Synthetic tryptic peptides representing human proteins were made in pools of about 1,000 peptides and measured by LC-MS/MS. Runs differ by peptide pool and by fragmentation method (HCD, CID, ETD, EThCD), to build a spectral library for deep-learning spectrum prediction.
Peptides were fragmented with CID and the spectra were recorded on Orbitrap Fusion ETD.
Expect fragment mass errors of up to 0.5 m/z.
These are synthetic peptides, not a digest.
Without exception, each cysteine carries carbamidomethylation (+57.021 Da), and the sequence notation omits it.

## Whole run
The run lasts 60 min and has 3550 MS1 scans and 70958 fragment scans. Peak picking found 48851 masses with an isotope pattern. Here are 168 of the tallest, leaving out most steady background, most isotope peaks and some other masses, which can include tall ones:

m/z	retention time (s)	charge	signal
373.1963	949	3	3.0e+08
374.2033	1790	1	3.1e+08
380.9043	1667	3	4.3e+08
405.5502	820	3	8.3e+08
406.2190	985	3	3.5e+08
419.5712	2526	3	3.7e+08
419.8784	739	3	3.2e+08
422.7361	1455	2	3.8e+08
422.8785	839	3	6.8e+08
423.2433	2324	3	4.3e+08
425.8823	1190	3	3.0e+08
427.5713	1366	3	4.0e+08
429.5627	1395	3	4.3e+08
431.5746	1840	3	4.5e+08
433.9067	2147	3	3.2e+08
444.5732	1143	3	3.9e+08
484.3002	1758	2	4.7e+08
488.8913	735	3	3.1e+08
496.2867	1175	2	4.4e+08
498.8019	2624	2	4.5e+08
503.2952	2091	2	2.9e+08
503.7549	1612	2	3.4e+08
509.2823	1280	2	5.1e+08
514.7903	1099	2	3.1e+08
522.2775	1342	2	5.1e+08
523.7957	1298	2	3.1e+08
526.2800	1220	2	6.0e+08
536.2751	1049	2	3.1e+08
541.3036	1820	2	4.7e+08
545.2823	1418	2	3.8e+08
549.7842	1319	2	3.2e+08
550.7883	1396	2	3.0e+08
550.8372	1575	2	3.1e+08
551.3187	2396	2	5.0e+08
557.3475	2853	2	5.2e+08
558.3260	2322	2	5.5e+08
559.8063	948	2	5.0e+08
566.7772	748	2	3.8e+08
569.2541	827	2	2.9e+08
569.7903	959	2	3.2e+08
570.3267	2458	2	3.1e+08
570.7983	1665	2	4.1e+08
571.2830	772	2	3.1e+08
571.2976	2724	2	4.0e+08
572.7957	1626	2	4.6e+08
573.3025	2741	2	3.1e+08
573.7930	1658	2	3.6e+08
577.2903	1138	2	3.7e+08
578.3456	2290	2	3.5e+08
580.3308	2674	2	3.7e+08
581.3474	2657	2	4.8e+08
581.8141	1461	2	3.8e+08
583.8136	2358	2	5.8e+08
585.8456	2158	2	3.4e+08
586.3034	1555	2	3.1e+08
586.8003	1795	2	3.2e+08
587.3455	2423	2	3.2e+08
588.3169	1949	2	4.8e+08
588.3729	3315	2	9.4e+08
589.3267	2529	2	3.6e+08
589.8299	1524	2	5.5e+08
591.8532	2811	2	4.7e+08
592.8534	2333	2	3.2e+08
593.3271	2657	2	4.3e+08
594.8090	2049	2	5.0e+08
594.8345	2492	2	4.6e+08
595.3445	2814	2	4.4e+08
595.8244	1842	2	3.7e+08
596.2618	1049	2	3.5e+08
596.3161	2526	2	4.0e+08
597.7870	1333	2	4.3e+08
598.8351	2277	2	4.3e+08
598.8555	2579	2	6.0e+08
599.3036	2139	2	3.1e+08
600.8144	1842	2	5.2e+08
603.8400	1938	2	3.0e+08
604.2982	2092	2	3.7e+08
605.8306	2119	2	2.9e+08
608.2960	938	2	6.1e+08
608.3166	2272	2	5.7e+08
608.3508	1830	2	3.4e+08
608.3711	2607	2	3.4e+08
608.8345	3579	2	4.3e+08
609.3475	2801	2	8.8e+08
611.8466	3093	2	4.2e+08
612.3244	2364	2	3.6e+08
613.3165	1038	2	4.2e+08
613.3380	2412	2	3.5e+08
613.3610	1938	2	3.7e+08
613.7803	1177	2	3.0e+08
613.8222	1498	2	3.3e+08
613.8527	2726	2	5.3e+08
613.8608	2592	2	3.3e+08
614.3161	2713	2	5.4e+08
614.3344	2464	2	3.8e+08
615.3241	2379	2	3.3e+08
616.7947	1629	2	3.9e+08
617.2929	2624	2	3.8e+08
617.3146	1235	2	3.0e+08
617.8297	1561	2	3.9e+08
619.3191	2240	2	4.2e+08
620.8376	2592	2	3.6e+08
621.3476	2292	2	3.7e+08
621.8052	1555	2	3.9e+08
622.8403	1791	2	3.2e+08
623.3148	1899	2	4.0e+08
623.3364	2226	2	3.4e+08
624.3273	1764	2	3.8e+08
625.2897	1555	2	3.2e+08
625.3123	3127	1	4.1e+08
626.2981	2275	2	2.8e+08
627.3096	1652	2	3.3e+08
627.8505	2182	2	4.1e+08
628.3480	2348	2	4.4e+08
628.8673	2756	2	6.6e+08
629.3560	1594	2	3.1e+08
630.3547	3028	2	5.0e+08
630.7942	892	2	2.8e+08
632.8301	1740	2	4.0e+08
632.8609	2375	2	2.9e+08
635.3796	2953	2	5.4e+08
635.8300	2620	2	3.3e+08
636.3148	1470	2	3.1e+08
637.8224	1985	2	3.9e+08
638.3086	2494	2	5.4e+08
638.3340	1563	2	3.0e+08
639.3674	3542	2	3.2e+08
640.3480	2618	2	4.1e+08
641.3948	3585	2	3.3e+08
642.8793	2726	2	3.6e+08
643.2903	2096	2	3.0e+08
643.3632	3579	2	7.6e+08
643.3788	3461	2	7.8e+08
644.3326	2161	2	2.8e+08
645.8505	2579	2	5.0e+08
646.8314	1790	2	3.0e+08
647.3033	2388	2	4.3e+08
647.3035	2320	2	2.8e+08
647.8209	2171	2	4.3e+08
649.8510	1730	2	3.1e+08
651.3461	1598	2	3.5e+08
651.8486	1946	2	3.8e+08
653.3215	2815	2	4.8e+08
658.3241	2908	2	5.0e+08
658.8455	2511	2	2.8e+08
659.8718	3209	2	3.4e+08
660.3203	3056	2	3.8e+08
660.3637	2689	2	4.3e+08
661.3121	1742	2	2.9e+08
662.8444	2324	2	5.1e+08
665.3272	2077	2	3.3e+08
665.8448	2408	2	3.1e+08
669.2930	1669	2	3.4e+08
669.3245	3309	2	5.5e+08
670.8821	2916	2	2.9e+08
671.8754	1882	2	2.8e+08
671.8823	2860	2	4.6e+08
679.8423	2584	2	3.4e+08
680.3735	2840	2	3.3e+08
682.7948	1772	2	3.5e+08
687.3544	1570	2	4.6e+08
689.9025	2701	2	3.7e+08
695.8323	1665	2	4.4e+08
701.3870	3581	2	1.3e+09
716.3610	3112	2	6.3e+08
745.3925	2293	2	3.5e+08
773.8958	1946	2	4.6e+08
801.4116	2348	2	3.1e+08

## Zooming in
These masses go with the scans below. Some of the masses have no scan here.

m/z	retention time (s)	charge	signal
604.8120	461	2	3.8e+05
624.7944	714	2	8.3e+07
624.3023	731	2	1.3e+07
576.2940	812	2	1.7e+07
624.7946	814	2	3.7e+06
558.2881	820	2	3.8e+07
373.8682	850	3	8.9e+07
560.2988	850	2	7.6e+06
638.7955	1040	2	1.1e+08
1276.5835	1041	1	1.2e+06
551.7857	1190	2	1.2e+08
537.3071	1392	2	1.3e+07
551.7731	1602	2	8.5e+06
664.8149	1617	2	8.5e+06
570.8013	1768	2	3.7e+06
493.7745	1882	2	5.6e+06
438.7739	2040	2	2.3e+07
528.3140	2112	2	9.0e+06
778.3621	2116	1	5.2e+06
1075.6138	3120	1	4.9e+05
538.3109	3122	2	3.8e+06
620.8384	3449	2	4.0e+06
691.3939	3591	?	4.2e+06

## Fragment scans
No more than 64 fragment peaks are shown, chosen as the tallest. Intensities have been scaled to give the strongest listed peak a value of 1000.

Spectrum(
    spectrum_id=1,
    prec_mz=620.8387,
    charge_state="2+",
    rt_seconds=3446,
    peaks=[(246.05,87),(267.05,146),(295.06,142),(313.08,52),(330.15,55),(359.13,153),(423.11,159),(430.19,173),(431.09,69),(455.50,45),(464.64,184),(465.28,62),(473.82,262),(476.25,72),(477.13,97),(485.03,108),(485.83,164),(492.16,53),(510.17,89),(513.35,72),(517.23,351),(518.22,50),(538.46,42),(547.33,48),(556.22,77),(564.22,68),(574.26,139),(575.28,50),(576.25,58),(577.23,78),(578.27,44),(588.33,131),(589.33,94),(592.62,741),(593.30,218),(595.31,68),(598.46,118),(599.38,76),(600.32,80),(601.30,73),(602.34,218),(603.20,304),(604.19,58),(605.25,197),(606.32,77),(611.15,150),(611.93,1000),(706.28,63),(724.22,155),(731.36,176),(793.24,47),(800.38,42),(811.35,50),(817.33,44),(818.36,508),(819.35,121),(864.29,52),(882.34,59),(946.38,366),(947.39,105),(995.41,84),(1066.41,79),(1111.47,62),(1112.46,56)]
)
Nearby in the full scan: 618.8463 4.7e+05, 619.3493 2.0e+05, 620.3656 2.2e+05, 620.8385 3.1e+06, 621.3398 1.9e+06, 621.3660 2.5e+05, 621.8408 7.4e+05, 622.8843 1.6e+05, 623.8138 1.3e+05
Top candidate: FFQSLTSALAR
Reliability: confident, 99%
Assigned peaks:
246.05	y2+
267.05	a2+
295.06	b2+
359.13	y3+
423.11	b3+
430.19	y4+
431.09	y4+ 13C
464.64	y9-H2O++
473.82	y9++
492.16	b4-H2O+
510.17	b4+
517.23	y5+
518.22	y5+ 13C
547.33	y10++
595.31	a5+
600.32	y6-H2O+
605.25	b5-H2O+
611.93	precursor-H2O++
706.28	b6-H2O+
724.22	b6+
731.36	y7+
793.24	b7-H2O+
800.38	y8-H2O+
811.35	b7+
818.36	y8+
819.35	y8+ 13C
864.29	b8-H2O+
882.34	b8+
946.38	y9+
947.39	y9+ 13C
995.41	b9+
1066.41	b10+

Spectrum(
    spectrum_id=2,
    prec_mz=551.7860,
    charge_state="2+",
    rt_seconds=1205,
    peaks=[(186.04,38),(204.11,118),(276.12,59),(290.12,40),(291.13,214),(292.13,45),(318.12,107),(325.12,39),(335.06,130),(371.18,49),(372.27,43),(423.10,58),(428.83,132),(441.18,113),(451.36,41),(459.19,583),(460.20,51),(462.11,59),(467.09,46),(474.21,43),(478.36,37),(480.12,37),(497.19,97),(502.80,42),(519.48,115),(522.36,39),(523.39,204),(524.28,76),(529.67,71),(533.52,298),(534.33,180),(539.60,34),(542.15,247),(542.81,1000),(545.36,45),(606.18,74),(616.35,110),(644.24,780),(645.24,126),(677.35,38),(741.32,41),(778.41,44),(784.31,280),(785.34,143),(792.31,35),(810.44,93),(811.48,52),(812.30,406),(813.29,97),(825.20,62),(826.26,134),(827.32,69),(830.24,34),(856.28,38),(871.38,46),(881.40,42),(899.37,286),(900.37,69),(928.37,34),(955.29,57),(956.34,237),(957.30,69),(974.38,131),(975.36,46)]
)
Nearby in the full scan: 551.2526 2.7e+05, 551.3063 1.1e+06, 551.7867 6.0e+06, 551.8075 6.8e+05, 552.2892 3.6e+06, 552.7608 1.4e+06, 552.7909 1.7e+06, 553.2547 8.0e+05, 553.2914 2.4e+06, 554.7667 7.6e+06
Top candidate: [-17.0265]-QGRTAFPASGK
Reliability: confident, 99%
Assigned peaks:
186.04	y2-H2O+
204.11	y2+
291.13	y3+
325.12	b3+
441.18	y5-H2O+
459.19	y5+
460.20	y5+ 13C
480.12	b5-NH3+
497.19	b5+
542.81	precursor-H2O++
606.18	y6+
644.24	b6+
645.24	b6+ 13C
677.35	y7+
741.32	b7+
778.41	y8+
784.31	a8+
812.30	b8+
813.29	b8+ 13C
871.38	a9+
881.40	b9-H2O+
899.37	b9+
900.37	b9+ 13C
928.37	a10+
956.34	b10+
957.30	b10+ 13C
974.38	y10-NH3+
975.36	y10-NH3+ 13C

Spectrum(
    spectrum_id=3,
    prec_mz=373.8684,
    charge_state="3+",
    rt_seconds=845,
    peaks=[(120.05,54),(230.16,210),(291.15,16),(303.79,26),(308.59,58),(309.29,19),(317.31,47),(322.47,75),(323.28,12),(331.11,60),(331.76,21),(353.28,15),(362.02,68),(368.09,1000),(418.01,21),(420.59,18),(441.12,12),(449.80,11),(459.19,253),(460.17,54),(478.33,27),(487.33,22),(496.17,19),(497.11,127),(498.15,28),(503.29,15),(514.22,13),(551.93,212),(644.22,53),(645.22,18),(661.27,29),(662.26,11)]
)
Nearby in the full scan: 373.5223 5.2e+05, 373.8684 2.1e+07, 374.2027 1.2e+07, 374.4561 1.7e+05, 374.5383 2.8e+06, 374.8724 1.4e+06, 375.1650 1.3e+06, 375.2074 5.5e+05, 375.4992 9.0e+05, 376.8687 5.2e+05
Against scan 2, this peptide measures about 17.03 Da heavier. Shared peaks include that scan's y5+. Shifted by that mass: that scan's b5+ to 514.22, b6+ to 661.27.
Top candidate: QGRTAFPASGK
Reliability: confident, 99%
Assigned peaks:
120.05	immonium F
230.16	y5++
303.79	y6++
362.02	y4+
368.09	precursor-H2O+++
459.19	y5+
460.17	y5+ 13C
478.33	b10-H2O++
497.11	b5-NH3+
498.15	b5-NH3+ 13C
514.22	b5+
644.22	b6-NH3+
645.22	b6-NH3+ 13C
661.27	b6+
662.26	b6+ 13C

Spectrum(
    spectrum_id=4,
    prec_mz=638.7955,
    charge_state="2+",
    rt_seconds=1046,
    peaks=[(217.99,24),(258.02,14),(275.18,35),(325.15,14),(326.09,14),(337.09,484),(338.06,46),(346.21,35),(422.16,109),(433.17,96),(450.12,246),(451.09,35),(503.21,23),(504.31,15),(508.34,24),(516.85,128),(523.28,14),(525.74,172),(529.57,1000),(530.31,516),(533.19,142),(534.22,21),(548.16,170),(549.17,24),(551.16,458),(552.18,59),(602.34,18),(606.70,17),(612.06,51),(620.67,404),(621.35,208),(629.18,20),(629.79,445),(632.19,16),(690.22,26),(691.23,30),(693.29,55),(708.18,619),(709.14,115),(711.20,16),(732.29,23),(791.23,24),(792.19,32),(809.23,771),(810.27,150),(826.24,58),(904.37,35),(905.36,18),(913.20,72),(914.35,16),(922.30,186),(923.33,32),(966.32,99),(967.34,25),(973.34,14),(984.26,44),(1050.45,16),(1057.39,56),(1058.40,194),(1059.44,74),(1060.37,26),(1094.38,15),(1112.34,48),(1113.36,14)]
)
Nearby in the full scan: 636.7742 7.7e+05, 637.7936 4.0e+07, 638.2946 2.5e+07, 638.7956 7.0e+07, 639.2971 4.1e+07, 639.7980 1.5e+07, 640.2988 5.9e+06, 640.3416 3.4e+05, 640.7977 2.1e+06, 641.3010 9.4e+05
Top candidate: EPQLTCDSAQK
Reliability: confident, 99%
Assigned peaks:
275.18	y2+
337.09	b3-H2O+
346.21	y3+
433.17	y4+
450.12	b4-H2O+
516.85	y9-H2O++
525.74	y9++
548.16	y5+
549.17	y5+ 13C
551.16	b5-H2O+
629.79	precursor-H2O++
690.22	y6-H2O+
691.23	y6-NH3+
708.18	y6+
709.14	y6+ 13C
711.20	b6-H2O+
791.23	y7-H2O+
792.19	y7-NH3+
809.23	y7+
810.27	y7+ 13C
826.24	b7-H2O+
904.37	y8-H2O+
913.20	b8-H2O+
922.30	y8+
923.33	y8+ 13C
984.26	b9-H2O+
1112.34	b10-H2O+

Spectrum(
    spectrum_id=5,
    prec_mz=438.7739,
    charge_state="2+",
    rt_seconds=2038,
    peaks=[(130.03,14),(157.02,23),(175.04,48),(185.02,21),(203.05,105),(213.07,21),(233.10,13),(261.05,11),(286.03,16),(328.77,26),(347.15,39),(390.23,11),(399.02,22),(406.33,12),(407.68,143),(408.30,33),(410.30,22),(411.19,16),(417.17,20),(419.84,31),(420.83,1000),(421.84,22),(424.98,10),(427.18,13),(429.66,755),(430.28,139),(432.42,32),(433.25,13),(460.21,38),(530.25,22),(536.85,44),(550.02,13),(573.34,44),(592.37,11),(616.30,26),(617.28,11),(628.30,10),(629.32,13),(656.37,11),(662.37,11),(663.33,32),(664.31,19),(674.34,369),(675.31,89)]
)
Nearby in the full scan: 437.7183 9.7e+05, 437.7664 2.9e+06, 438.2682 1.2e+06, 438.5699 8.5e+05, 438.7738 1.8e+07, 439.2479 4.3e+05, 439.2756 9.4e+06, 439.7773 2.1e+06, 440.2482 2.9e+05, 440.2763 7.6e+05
Top candidate: TTTLISLK
Reliability: confident, 99%
Assigned peaks:
175.04	a2+
185.02	b2-H2O+
203.05	b2+
347.15	y3+
417.17	b4+
429.66	precursor-H2O++
460.21	y4+
530.25	b5+
573.34	y5+
674.34	y6+
675.31	y6+ 13C

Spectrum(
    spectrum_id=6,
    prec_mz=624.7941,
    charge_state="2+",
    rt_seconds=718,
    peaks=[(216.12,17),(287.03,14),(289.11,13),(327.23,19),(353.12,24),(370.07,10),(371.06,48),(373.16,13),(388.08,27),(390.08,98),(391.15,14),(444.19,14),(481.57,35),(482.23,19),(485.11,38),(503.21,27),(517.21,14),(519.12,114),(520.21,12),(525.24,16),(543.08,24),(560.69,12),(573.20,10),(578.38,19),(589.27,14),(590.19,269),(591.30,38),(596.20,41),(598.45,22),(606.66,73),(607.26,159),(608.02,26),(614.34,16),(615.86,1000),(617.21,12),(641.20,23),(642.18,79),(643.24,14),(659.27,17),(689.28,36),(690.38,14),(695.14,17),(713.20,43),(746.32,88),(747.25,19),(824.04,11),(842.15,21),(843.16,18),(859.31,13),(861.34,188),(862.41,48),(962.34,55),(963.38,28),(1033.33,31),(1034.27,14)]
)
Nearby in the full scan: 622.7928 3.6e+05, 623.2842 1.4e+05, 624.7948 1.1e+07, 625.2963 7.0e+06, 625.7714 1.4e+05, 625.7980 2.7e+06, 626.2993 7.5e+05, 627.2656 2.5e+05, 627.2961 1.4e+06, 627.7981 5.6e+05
Top candidate: QSATN[+0.9840]GVAETNR
Reliability: confident, 99%
Assigned peaks:
371.06	b4-NH3+
388.08	b4+
390.08	y3+
391.15	y3+ 13C
481.57	y9++
485.11	b5-H2O+
503.21	b5+
519.12	y4+
520.21	y4+ 13C
543.08	b6-NH3+
590.19	y5+
591.30	y5+ 13C
615.86	precursor-H2O++
641.20	b7-H2O+
642.18	b7-NH3+
643.24	b7-NH3+ 13C
689.28	y6+
690.38	y6+ 13C
713.20	b8-NH3+
746.32	y7+
747.25	y7+ 13C
861.34	y8+
862.41	y8+ 13C
962.34	y9+
963.38	y9+ 13C
1033.33	y10+
1034.27	y10+ 13C

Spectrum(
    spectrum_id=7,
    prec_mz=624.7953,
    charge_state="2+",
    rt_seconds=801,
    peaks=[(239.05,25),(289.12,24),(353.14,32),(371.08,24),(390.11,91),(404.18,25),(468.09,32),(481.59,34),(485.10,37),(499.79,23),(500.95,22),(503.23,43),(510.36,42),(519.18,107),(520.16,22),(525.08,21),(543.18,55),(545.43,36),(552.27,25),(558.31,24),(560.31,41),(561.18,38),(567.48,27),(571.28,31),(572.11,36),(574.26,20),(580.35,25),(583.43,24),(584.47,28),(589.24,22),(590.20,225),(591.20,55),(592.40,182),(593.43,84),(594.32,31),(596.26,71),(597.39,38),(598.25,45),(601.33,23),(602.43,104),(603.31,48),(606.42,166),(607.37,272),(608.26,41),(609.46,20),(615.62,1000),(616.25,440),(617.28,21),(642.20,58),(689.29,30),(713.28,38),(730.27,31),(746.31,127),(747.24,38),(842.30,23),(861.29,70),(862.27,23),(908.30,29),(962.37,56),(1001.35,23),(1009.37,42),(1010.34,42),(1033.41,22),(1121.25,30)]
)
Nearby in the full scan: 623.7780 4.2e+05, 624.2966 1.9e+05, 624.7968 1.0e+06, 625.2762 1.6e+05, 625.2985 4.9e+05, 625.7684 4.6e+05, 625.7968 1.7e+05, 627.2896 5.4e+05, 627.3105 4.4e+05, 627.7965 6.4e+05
The same precursor as scan 6. The peaks in common include that scan's y3+, y4+, y5+, y6+, y7+, y8+, y9+ and y10+.
Top candidate: QSATN[+0.9840]GVAETNR
Reliability: confident, 99%
Assigned peaks:
289.12	y2+
371.08	b4-NH3+
390.11	y3+
485.10	b5-H2O+
503.23	b5+
519.18	y4+
520.16	y4+ 13C
543.18	b6-NH3+
560.31	b6+
590.20	y5+
591.20	y5+ 13C
615.62	precursor-H2O++
642.20	b7-NH3+
689.29	y6+
713.28	b8-NH3+
730.27	b8+
746.31	y7+
747.24	y7+ 13C
842.30	b9-NH3+
861.29	y8+
862.27	y8+ 13C
962.37	y9+
1033.41	y10+

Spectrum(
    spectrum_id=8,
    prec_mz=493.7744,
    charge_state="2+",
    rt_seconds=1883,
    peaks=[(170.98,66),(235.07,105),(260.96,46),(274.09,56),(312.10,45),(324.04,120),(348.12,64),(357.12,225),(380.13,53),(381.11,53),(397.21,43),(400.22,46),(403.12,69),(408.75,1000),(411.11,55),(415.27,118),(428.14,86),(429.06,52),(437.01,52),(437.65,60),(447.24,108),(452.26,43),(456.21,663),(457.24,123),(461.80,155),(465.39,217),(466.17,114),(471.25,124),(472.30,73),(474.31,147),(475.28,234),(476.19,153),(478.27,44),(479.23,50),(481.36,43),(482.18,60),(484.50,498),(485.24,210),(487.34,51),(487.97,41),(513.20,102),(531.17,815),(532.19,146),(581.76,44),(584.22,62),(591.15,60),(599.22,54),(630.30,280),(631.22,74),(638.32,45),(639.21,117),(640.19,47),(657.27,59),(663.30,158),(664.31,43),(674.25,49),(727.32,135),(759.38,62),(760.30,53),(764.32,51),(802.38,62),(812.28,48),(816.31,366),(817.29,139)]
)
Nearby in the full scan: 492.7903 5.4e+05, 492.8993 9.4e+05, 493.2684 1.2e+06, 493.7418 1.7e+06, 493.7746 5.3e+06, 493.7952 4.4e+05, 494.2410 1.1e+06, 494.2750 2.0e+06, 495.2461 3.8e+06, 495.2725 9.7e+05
Top candidate: AVWVGAEVR
Reliability: confident, 99%
Assigned peaks:
170.98	b2+
274.09	y2+
357.12	b3+
403.12	y3+
408.75	y7++
456.21	b4+
457.24	b4+ 13C
474.31	y4+
484.50	precursor-H2O++
513.20	b5+
531.17	y5+
532.19	y5+ 13C
584.22	b6+
630.30	y6+
631.22	y6+ 13C
812.28	b8+
816.31	y7+
817.29	y7+ 13C

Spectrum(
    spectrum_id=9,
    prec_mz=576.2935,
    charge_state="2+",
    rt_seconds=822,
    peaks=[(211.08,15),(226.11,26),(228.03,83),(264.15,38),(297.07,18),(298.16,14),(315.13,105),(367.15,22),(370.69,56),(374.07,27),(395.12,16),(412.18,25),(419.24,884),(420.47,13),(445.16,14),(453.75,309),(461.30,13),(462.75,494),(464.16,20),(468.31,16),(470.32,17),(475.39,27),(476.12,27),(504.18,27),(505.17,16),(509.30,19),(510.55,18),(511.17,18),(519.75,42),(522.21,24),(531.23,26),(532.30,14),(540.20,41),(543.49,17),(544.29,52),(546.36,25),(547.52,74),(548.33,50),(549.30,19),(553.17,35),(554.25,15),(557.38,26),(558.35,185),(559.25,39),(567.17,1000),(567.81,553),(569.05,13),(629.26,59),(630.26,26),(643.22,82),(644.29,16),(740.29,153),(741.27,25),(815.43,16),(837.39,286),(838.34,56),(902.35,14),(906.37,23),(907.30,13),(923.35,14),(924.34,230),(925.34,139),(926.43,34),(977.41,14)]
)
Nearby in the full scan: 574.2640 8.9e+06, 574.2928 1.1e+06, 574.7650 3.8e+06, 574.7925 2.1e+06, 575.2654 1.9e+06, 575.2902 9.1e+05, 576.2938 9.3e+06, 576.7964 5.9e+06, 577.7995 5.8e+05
Top candidate: INSPPPGDQAR
Reliability: confident, 99%
Assigned peaks:
228.03	b2+
315.13	b3+
370.69	y7++
374.07	y3+
412.18	b4+
419.24	y8++
453.75	y9-H2O++
462.75	y9++
519.75	y10++
567.17	precursor-H2O++
643.22	y6+
644.29	y6+ 13C
740.29	y7+
741.27	y7+ 13C
837.39	y8+
838.34	y8+ 13C
924.34	y9+
925.34	y9+ 13C
977.41	b10+

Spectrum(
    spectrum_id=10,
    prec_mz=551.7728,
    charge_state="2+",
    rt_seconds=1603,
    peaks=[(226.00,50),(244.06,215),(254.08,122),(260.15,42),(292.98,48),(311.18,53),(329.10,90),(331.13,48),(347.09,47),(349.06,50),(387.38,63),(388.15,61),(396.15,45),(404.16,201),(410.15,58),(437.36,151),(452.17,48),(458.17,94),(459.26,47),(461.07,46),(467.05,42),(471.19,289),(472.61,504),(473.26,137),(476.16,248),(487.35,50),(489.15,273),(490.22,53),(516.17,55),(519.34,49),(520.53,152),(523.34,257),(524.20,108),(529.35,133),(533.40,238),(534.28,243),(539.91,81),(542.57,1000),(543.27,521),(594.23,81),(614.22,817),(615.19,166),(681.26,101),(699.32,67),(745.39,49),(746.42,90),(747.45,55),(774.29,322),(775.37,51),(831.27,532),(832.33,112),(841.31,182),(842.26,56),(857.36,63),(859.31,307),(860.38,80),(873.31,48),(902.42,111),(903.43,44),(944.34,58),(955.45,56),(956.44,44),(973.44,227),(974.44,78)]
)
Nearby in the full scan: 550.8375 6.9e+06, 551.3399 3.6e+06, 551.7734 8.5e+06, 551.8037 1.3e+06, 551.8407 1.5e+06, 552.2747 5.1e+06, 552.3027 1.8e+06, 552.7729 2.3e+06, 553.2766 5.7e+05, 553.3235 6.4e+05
Top candidate: GTLGCPLCPK
Reliability: confident, 99%
Assigned peaks:
226.00	y2-H2O+
244.06	y2+ or a3+
254.08	b3-H2O+
311.18	b4-H2O+
329.10	b4+
404.16	y3+
471.19	b5-H2O+
472.61	y8++
489.15	b5+
490.22	b5+ 13C
523.34	y9++
542.57	precursor-H2O++
614.22	y5+
615.19	y5+ 13C
681.26	b7-H2O+
699.32	b7+
774.29	y6+
775.37	y6+ 13C
831.27	y7+
832.33	y7+ 13C
841.31	b8-H2O+
842.26	b8-H2O+ 13C
859.31	b8+
860.38	b8+ 13C
944.34	y8+

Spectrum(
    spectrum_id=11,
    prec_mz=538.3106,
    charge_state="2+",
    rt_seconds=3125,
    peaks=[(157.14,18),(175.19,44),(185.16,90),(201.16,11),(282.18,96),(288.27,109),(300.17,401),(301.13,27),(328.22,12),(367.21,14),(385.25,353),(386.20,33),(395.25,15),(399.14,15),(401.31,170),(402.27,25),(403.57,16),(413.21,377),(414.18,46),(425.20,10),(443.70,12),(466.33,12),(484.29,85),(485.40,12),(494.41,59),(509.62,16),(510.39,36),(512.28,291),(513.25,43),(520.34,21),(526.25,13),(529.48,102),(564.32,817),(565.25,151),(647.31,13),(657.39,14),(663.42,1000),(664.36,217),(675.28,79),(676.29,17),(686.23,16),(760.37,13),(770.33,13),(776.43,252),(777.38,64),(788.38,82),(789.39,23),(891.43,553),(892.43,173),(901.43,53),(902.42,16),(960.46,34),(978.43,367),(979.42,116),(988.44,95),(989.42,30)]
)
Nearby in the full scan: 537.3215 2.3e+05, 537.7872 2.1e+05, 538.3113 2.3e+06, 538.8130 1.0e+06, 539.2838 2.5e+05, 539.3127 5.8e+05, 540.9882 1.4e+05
Top candidate: PSDIVYLIR
Reliability: confident, 99%
Assigned peaks:
175.19	y1+
185.16	b2+
282.18	b3-H2O+
288.27	y2+
300.17	b3+
401.31	y3+
402.27	y3+ 13C
413.21	b4+
414.18	b4+ 13C
484.29	a5+
494.41	b5-H2O+
512.28	b5+
513.25	b5+ 13C
529.48	precursor-H2O++
564.32	y4+
565.25	y4+ 13C
663.42	y5+
664.36	y5+ 13C
675.28	b6+
676.29	b6+ 13C
776.43	y6+
777.38	y6+ 13C
788.38	b7+
789.39	b7+ 13C
891.43	y7+
892.43	y7+ 13C
901.43	b8+
902.42	b8+ 13C
960.46	y8-H2O+
978.43	y8+
979.42	y8+ 13C

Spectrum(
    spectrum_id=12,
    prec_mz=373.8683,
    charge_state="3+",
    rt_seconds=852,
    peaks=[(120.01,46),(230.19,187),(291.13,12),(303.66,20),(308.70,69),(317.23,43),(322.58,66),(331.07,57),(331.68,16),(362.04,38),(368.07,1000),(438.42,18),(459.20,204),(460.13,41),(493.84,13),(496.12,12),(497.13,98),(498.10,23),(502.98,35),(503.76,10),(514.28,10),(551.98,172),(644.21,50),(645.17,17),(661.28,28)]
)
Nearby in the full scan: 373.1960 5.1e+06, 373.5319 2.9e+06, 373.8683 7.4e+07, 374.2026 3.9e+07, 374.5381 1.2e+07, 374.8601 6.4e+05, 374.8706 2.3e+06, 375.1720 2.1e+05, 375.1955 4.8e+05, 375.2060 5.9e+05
Same precursor as scan 3 and at about the same time. Shared peaks include that scan's b5+, b6+, y4+, y5+ and y5++.
Top candidate: QGRTAFPASGK
Reliability: confident, 99%
Assigned peaks:
120.01	immonium F
230.19	y5++
291.13	y3+
362.04	y4+
368.07	precursor-H2O+++
459.20	y5+
460.13	y5+ 13C
497.13	b5-NH3+
498.10	b5-NH3+ 13C
514.28	b5+
644.21	b6-NH3+
645.17	b6-NH3+ 13C
661.28	b6+

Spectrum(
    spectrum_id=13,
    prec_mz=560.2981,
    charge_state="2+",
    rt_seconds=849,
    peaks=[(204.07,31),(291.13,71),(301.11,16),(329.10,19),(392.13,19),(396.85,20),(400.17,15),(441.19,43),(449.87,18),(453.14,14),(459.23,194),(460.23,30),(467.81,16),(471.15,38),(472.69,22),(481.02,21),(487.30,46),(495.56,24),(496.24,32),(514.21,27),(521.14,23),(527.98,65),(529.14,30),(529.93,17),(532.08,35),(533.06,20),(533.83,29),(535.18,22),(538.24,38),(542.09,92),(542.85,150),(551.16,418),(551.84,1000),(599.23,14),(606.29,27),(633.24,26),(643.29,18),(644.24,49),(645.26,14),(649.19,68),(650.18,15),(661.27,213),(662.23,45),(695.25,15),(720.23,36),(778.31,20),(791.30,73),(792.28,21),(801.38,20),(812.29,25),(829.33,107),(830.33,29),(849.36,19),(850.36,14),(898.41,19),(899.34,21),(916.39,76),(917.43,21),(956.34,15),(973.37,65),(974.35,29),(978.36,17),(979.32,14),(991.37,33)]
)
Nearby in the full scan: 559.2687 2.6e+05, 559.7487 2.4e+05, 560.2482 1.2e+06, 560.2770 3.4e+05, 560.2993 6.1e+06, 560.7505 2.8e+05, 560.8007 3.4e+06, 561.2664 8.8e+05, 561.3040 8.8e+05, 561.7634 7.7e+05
Same neutral mass as scan 12, at another charge and at about the same time. Recurring here: that scan's b5+, b6+, y3+ and y5+.
Top candidate: QGRTAFPASGK
Reliability: confident, 99%
Assigned peaks:
204.07	y2+
291.13	y3+
441.19	y5-H2O+
459.23	y5+
460.23	y5+ 13C
514.21	b5+
551.16	precursor-H2O++
606.29	y6+
633.24	a6+
644.24	b6-NH3+
645.26	b6-NH3+ 13C
661.27	b6+
662.23	b6+ 13C
812.29	b8-NH3+
829.33	b8+
830.33	b8+ 13C
899.34	b9-NH3+

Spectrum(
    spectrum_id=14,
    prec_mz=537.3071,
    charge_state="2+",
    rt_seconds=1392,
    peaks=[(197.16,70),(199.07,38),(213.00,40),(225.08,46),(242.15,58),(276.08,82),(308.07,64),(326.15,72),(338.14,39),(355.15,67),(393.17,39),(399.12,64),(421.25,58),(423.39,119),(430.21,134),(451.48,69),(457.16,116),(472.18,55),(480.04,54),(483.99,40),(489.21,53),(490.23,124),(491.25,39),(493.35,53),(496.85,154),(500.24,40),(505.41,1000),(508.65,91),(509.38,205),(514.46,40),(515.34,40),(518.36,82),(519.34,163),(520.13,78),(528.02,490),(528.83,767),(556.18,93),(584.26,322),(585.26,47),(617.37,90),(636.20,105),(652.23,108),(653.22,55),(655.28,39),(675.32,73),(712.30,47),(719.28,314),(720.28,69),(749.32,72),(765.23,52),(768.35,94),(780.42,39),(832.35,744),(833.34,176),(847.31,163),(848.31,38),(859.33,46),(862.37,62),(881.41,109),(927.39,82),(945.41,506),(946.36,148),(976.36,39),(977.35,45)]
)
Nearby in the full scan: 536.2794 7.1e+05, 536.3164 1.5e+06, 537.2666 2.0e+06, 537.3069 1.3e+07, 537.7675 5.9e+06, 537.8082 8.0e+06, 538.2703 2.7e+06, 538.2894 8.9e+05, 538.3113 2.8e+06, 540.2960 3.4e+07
Top candidate: KIIYVYM[+15.9949]K
Reliability: confident, 99%
Assigned peaks:
225.08	b2-NH3+
242.15	b2+
276.08	y2-H2O+
338.14	b3-NH3+
355.15	b3+
457.16	y3+
500.24	b4-H2O+
518.36	b4+
528.02	precursor-H2O++
556.18	y4+
617.37	b5+
719.28	y5+
720.28	y5+ 13C
780.42	b6+
832.35	y6+
833.34	y6+ 13C
927.39	b7+
945.41	y7+
946.36	y7+ 13C

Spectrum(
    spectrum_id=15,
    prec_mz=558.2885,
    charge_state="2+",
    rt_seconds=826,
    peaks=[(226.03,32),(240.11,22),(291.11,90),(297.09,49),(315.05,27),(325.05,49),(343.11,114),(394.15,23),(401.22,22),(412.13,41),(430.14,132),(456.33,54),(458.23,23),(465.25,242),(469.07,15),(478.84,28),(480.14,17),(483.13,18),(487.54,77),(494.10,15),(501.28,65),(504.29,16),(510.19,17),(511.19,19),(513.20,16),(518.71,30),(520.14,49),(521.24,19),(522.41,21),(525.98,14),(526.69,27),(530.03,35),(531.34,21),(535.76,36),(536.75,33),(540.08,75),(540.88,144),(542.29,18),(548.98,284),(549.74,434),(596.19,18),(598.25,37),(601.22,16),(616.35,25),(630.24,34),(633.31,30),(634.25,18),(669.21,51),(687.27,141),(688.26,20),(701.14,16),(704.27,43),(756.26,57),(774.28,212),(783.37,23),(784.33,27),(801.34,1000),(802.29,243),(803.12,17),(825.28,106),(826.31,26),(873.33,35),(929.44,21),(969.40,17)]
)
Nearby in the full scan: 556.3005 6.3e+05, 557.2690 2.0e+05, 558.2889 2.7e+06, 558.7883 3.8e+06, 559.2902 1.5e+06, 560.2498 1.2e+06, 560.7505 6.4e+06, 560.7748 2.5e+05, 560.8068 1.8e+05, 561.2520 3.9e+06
Top candidate: GEKPALNDGSK
Reliability: confident, 99%
Assigned peaks:
291.11	y3+
297.09	b3-H2O+
315.05	b3+
394.15	b4-H2O+
401.22	y8++
412.13	b4+
465.25	y9++ or b5-H2O+
520.14	y5+
521.24	y5+ 13C
548.98	precursor-H2O++
633.31	y6+
687.27	y7-NH3+
688.26	y7-NH3+ 13C
704.27	y7+
783.37	y8-H2O+
784.33	y8-NH3+
801.34	y8+
802.29	y8+ 13C
825.28	b8+
826.31	b8+ 13C
929.44	y9+
969.40	b10+

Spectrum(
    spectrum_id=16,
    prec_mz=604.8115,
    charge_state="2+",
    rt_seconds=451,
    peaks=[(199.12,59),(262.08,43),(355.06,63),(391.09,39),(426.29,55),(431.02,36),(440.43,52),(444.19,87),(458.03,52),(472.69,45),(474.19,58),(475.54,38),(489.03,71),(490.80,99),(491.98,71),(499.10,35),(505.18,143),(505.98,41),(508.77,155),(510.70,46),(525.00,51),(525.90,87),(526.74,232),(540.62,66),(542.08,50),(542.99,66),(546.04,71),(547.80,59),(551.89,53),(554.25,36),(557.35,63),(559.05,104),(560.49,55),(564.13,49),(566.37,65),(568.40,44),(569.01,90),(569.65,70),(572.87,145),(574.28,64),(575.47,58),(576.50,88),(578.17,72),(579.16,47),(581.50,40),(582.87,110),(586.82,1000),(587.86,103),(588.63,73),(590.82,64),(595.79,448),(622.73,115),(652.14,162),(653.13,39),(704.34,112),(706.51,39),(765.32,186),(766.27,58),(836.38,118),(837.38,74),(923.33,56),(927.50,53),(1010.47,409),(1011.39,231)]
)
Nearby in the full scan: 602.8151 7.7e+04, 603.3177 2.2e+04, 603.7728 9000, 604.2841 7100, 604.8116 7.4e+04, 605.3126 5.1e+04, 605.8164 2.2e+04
Top candidate: VVSSALFNEDK
Reliability: confident, 99%
Assigned peaks:
199.12	b2+
262.08	y2+
355.06	b4-H2O+
391.09	y3+
444.19	b5+
505.18	y4+
505.98	y4+ 13C
557.35	b6+
595.79	precursor-H2O++
652.14	y5+
653.13	y5+ 13C
704.34	b7+
765.32	y6+
766.27	y6+ 13C
836.38	y7+
837.38	y7+ 13C
923.33	y8+
1010.47	y9+
1011.39	y9+ 13C

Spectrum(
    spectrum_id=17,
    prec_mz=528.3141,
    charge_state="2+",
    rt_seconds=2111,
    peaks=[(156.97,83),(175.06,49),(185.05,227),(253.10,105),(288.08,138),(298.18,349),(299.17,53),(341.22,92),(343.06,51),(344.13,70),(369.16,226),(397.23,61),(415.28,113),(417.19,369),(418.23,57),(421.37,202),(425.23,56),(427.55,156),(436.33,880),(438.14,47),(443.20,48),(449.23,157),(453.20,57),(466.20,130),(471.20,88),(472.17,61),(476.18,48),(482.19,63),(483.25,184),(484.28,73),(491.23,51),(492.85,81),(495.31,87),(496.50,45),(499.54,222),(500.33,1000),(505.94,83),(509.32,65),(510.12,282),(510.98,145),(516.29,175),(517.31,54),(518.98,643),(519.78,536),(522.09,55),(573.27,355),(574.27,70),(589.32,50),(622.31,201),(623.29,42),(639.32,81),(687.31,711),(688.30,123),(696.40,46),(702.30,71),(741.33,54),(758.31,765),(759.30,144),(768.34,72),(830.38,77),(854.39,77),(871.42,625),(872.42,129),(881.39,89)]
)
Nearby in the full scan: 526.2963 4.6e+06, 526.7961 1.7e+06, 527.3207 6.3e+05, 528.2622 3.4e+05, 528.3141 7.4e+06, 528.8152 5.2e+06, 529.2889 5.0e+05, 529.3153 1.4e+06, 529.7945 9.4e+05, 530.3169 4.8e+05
Top candidate: ALLANGVELR
Reliability: confident, 99%
Assigned peaks:
156.97	y1-H2O+ or a2+
175.06	y1+
185.05	b2+
288.08	y2+
298.18	b3+
341.22	a4+
344.13	y6++
369.16	b4+
417.19	y3+
418.23	y3+ 13C
436.33	y8++
466.20	b5-NH3+
483.25	b5+
484.28	b5+ 13C
492.85	y9++
516.29	y4+
517.31	y4+ 13C
518.98	precursor-H2O++
573.27	y5+
574.27	y5+ 13C
622.31	b7-NH3+
623.29	b7-NH3+ 13C
639.32	b7+
687.31	y6+
688.30	y6+ 13C
741.33	y7-NH3+
758.31	y7+
759.30	y7+ 13C
768.34	b8+
854.39	y8-NH3+
871.42	y8+
872.42	y8+ 13C
881.39	b9+

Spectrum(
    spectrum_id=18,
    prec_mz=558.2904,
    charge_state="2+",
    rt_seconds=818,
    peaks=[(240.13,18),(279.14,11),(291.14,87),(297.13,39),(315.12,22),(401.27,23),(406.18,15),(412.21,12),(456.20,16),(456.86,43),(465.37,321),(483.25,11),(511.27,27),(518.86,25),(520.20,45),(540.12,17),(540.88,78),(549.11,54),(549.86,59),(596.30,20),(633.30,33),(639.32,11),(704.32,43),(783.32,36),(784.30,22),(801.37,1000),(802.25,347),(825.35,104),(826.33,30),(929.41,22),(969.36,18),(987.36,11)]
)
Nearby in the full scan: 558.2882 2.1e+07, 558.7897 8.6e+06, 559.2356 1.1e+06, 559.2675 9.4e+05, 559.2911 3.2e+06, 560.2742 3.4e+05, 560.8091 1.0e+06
The same precursor as scan 15 and at about the same time. Shared peaks include that scan's b8+, y3+, y5+, y6+, y7+, y8+, y8++ and y9+.
Top candidate: GEKPALNDGSK
Reliability: confident, 99%
Assigned peaks:
291.14	y3+
297.13	b3-H2O+
315.12	b3+
401.27	y8++
406.18	y4+
412.21	b4+
465.37	y9++
483.25	b5+
520.20	y5+
596.30	b6+
633.30	y6+
704.32	y7+
783.32	y8-H2O+
801.37	y8+
802.25	y8+ 13C
825.35	b8+
826.33	b8+ 13C
929.41	y9+

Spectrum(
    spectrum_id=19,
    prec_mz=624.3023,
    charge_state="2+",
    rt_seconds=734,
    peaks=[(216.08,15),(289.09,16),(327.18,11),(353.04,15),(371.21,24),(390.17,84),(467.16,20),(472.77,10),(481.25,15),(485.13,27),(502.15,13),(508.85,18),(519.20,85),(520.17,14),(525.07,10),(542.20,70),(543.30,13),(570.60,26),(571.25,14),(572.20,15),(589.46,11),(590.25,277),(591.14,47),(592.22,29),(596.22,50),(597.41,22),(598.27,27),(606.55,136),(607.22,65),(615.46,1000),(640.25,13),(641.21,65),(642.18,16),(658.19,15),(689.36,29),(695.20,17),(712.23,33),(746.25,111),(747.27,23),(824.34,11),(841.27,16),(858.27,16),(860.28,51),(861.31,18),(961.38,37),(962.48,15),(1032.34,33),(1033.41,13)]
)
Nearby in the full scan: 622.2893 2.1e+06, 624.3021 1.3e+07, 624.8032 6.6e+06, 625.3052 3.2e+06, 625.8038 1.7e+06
Compared with scan 6, this peptide measures about 0.98 Da lighter. Recurring here: that scan's y3+, y4+, y5+, y6+ and y7+.
Top candidate: QSATNGVAETNR
Reliability: confident, 99%
Assigned peaks:
289.09	y2+
371.21	b4-NH3+
390.17	y3+
485.13	b5-NH3+
519.20	y4+
520.17	y4+ 13C
542.20	b6-NH3+
543.30	b6-NH3+ 13C
590.25	y5+
591.14	y5+ 13C
615.46	precursor-H2O++
641.21	b7-NH3+
642.18	b7-NH3+ 13C
689.36	y6+
712.23	b8-NH3+
746.25	y7+
747.27	y7+ 13C
860.28	y8+
861.31	y8+ 13C
961.38	y9+
962.48	y9+ 13C
1032.34	y10+
1033.41	y10+ 13C

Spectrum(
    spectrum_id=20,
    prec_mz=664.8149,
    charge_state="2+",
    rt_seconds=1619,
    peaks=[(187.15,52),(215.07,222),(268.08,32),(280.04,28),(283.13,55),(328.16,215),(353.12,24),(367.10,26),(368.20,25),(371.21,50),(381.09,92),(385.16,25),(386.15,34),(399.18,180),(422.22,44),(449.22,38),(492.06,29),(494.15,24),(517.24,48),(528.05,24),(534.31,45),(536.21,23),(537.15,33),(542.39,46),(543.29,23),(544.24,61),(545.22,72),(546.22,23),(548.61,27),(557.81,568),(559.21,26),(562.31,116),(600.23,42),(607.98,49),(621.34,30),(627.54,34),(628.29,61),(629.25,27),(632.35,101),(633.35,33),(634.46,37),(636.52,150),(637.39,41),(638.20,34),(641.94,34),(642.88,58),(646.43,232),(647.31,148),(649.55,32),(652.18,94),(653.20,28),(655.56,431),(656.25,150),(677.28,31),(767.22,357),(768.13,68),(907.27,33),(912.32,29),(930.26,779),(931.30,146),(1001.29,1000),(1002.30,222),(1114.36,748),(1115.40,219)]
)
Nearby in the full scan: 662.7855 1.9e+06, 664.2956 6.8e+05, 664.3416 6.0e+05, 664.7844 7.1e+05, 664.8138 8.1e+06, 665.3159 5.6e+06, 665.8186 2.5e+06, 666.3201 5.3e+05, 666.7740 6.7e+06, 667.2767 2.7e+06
Top candidate: unknown

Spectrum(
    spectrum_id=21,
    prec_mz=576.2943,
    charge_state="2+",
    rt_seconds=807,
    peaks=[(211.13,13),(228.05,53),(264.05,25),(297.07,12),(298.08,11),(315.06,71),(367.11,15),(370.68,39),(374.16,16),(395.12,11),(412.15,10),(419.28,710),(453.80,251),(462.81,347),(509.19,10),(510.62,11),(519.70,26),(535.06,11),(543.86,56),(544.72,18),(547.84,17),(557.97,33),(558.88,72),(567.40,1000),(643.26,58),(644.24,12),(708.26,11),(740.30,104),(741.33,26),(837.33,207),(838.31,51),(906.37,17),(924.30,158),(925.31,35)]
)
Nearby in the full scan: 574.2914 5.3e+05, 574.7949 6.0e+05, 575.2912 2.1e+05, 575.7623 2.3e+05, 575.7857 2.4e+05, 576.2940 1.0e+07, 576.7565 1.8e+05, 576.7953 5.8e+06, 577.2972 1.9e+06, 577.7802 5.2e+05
The same precursor as scan 9 and at about the same time. Shared peaks include scan 9's y6+, y7+, y7++, y8+, y8++, y9+, y9++ and y10++.
Top candidate: INSPPPGDQAR
Reliability: confident, 99%
Assigned peaks:
315.06	b3+
370.68	y7++
374.16	y3+
395.12	b4-NH3+
419.28	y8++
453.80	y9-H2O++
462.81	y9++
509.19	b5+
519.70	y10++
567.40	precursor-H2O++
643.26	y6+
644.24	y6+ 13C
740.30	y7+
741.33	y7+ 13C
837.33	y8+
838.31	y8+ 13C
924.30	y9+
925.31	y9+ 13C

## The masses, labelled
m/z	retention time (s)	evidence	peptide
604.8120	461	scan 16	VVSSALFNEDK
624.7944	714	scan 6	QSATN[+0.9840]GVAETNR
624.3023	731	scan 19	QSATNGVAETNR
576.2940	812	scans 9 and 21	INSPPPGDQAR
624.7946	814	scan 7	QSATN[+0.9840]GVAETNR
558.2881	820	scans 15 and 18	GEKPALNDGSK
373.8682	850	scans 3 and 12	QGRTAFPASGK
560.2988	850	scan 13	QGRTAFPASGK
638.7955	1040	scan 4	EPQLTCDSAQK
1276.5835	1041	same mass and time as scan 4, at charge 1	EPQLTCDSAQK
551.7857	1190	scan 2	[-17.0265]-QGRTAFPASGK
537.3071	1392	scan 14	KIIYVYM[+15.9949]K
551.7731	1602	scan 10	GTLGCPLCPK
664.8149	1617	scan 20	not assigned
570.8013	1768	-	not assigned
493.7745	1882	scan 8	AVWVGAEVR
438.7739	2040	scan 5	TTTLISLK
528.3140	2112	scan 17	ALLANGVELR
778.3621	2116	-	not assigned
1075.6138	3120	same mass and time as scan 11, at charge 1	PSDIVYLIR
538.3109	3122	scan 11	PSDIVYLIR
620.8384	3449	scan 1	FFQSLTSALAR
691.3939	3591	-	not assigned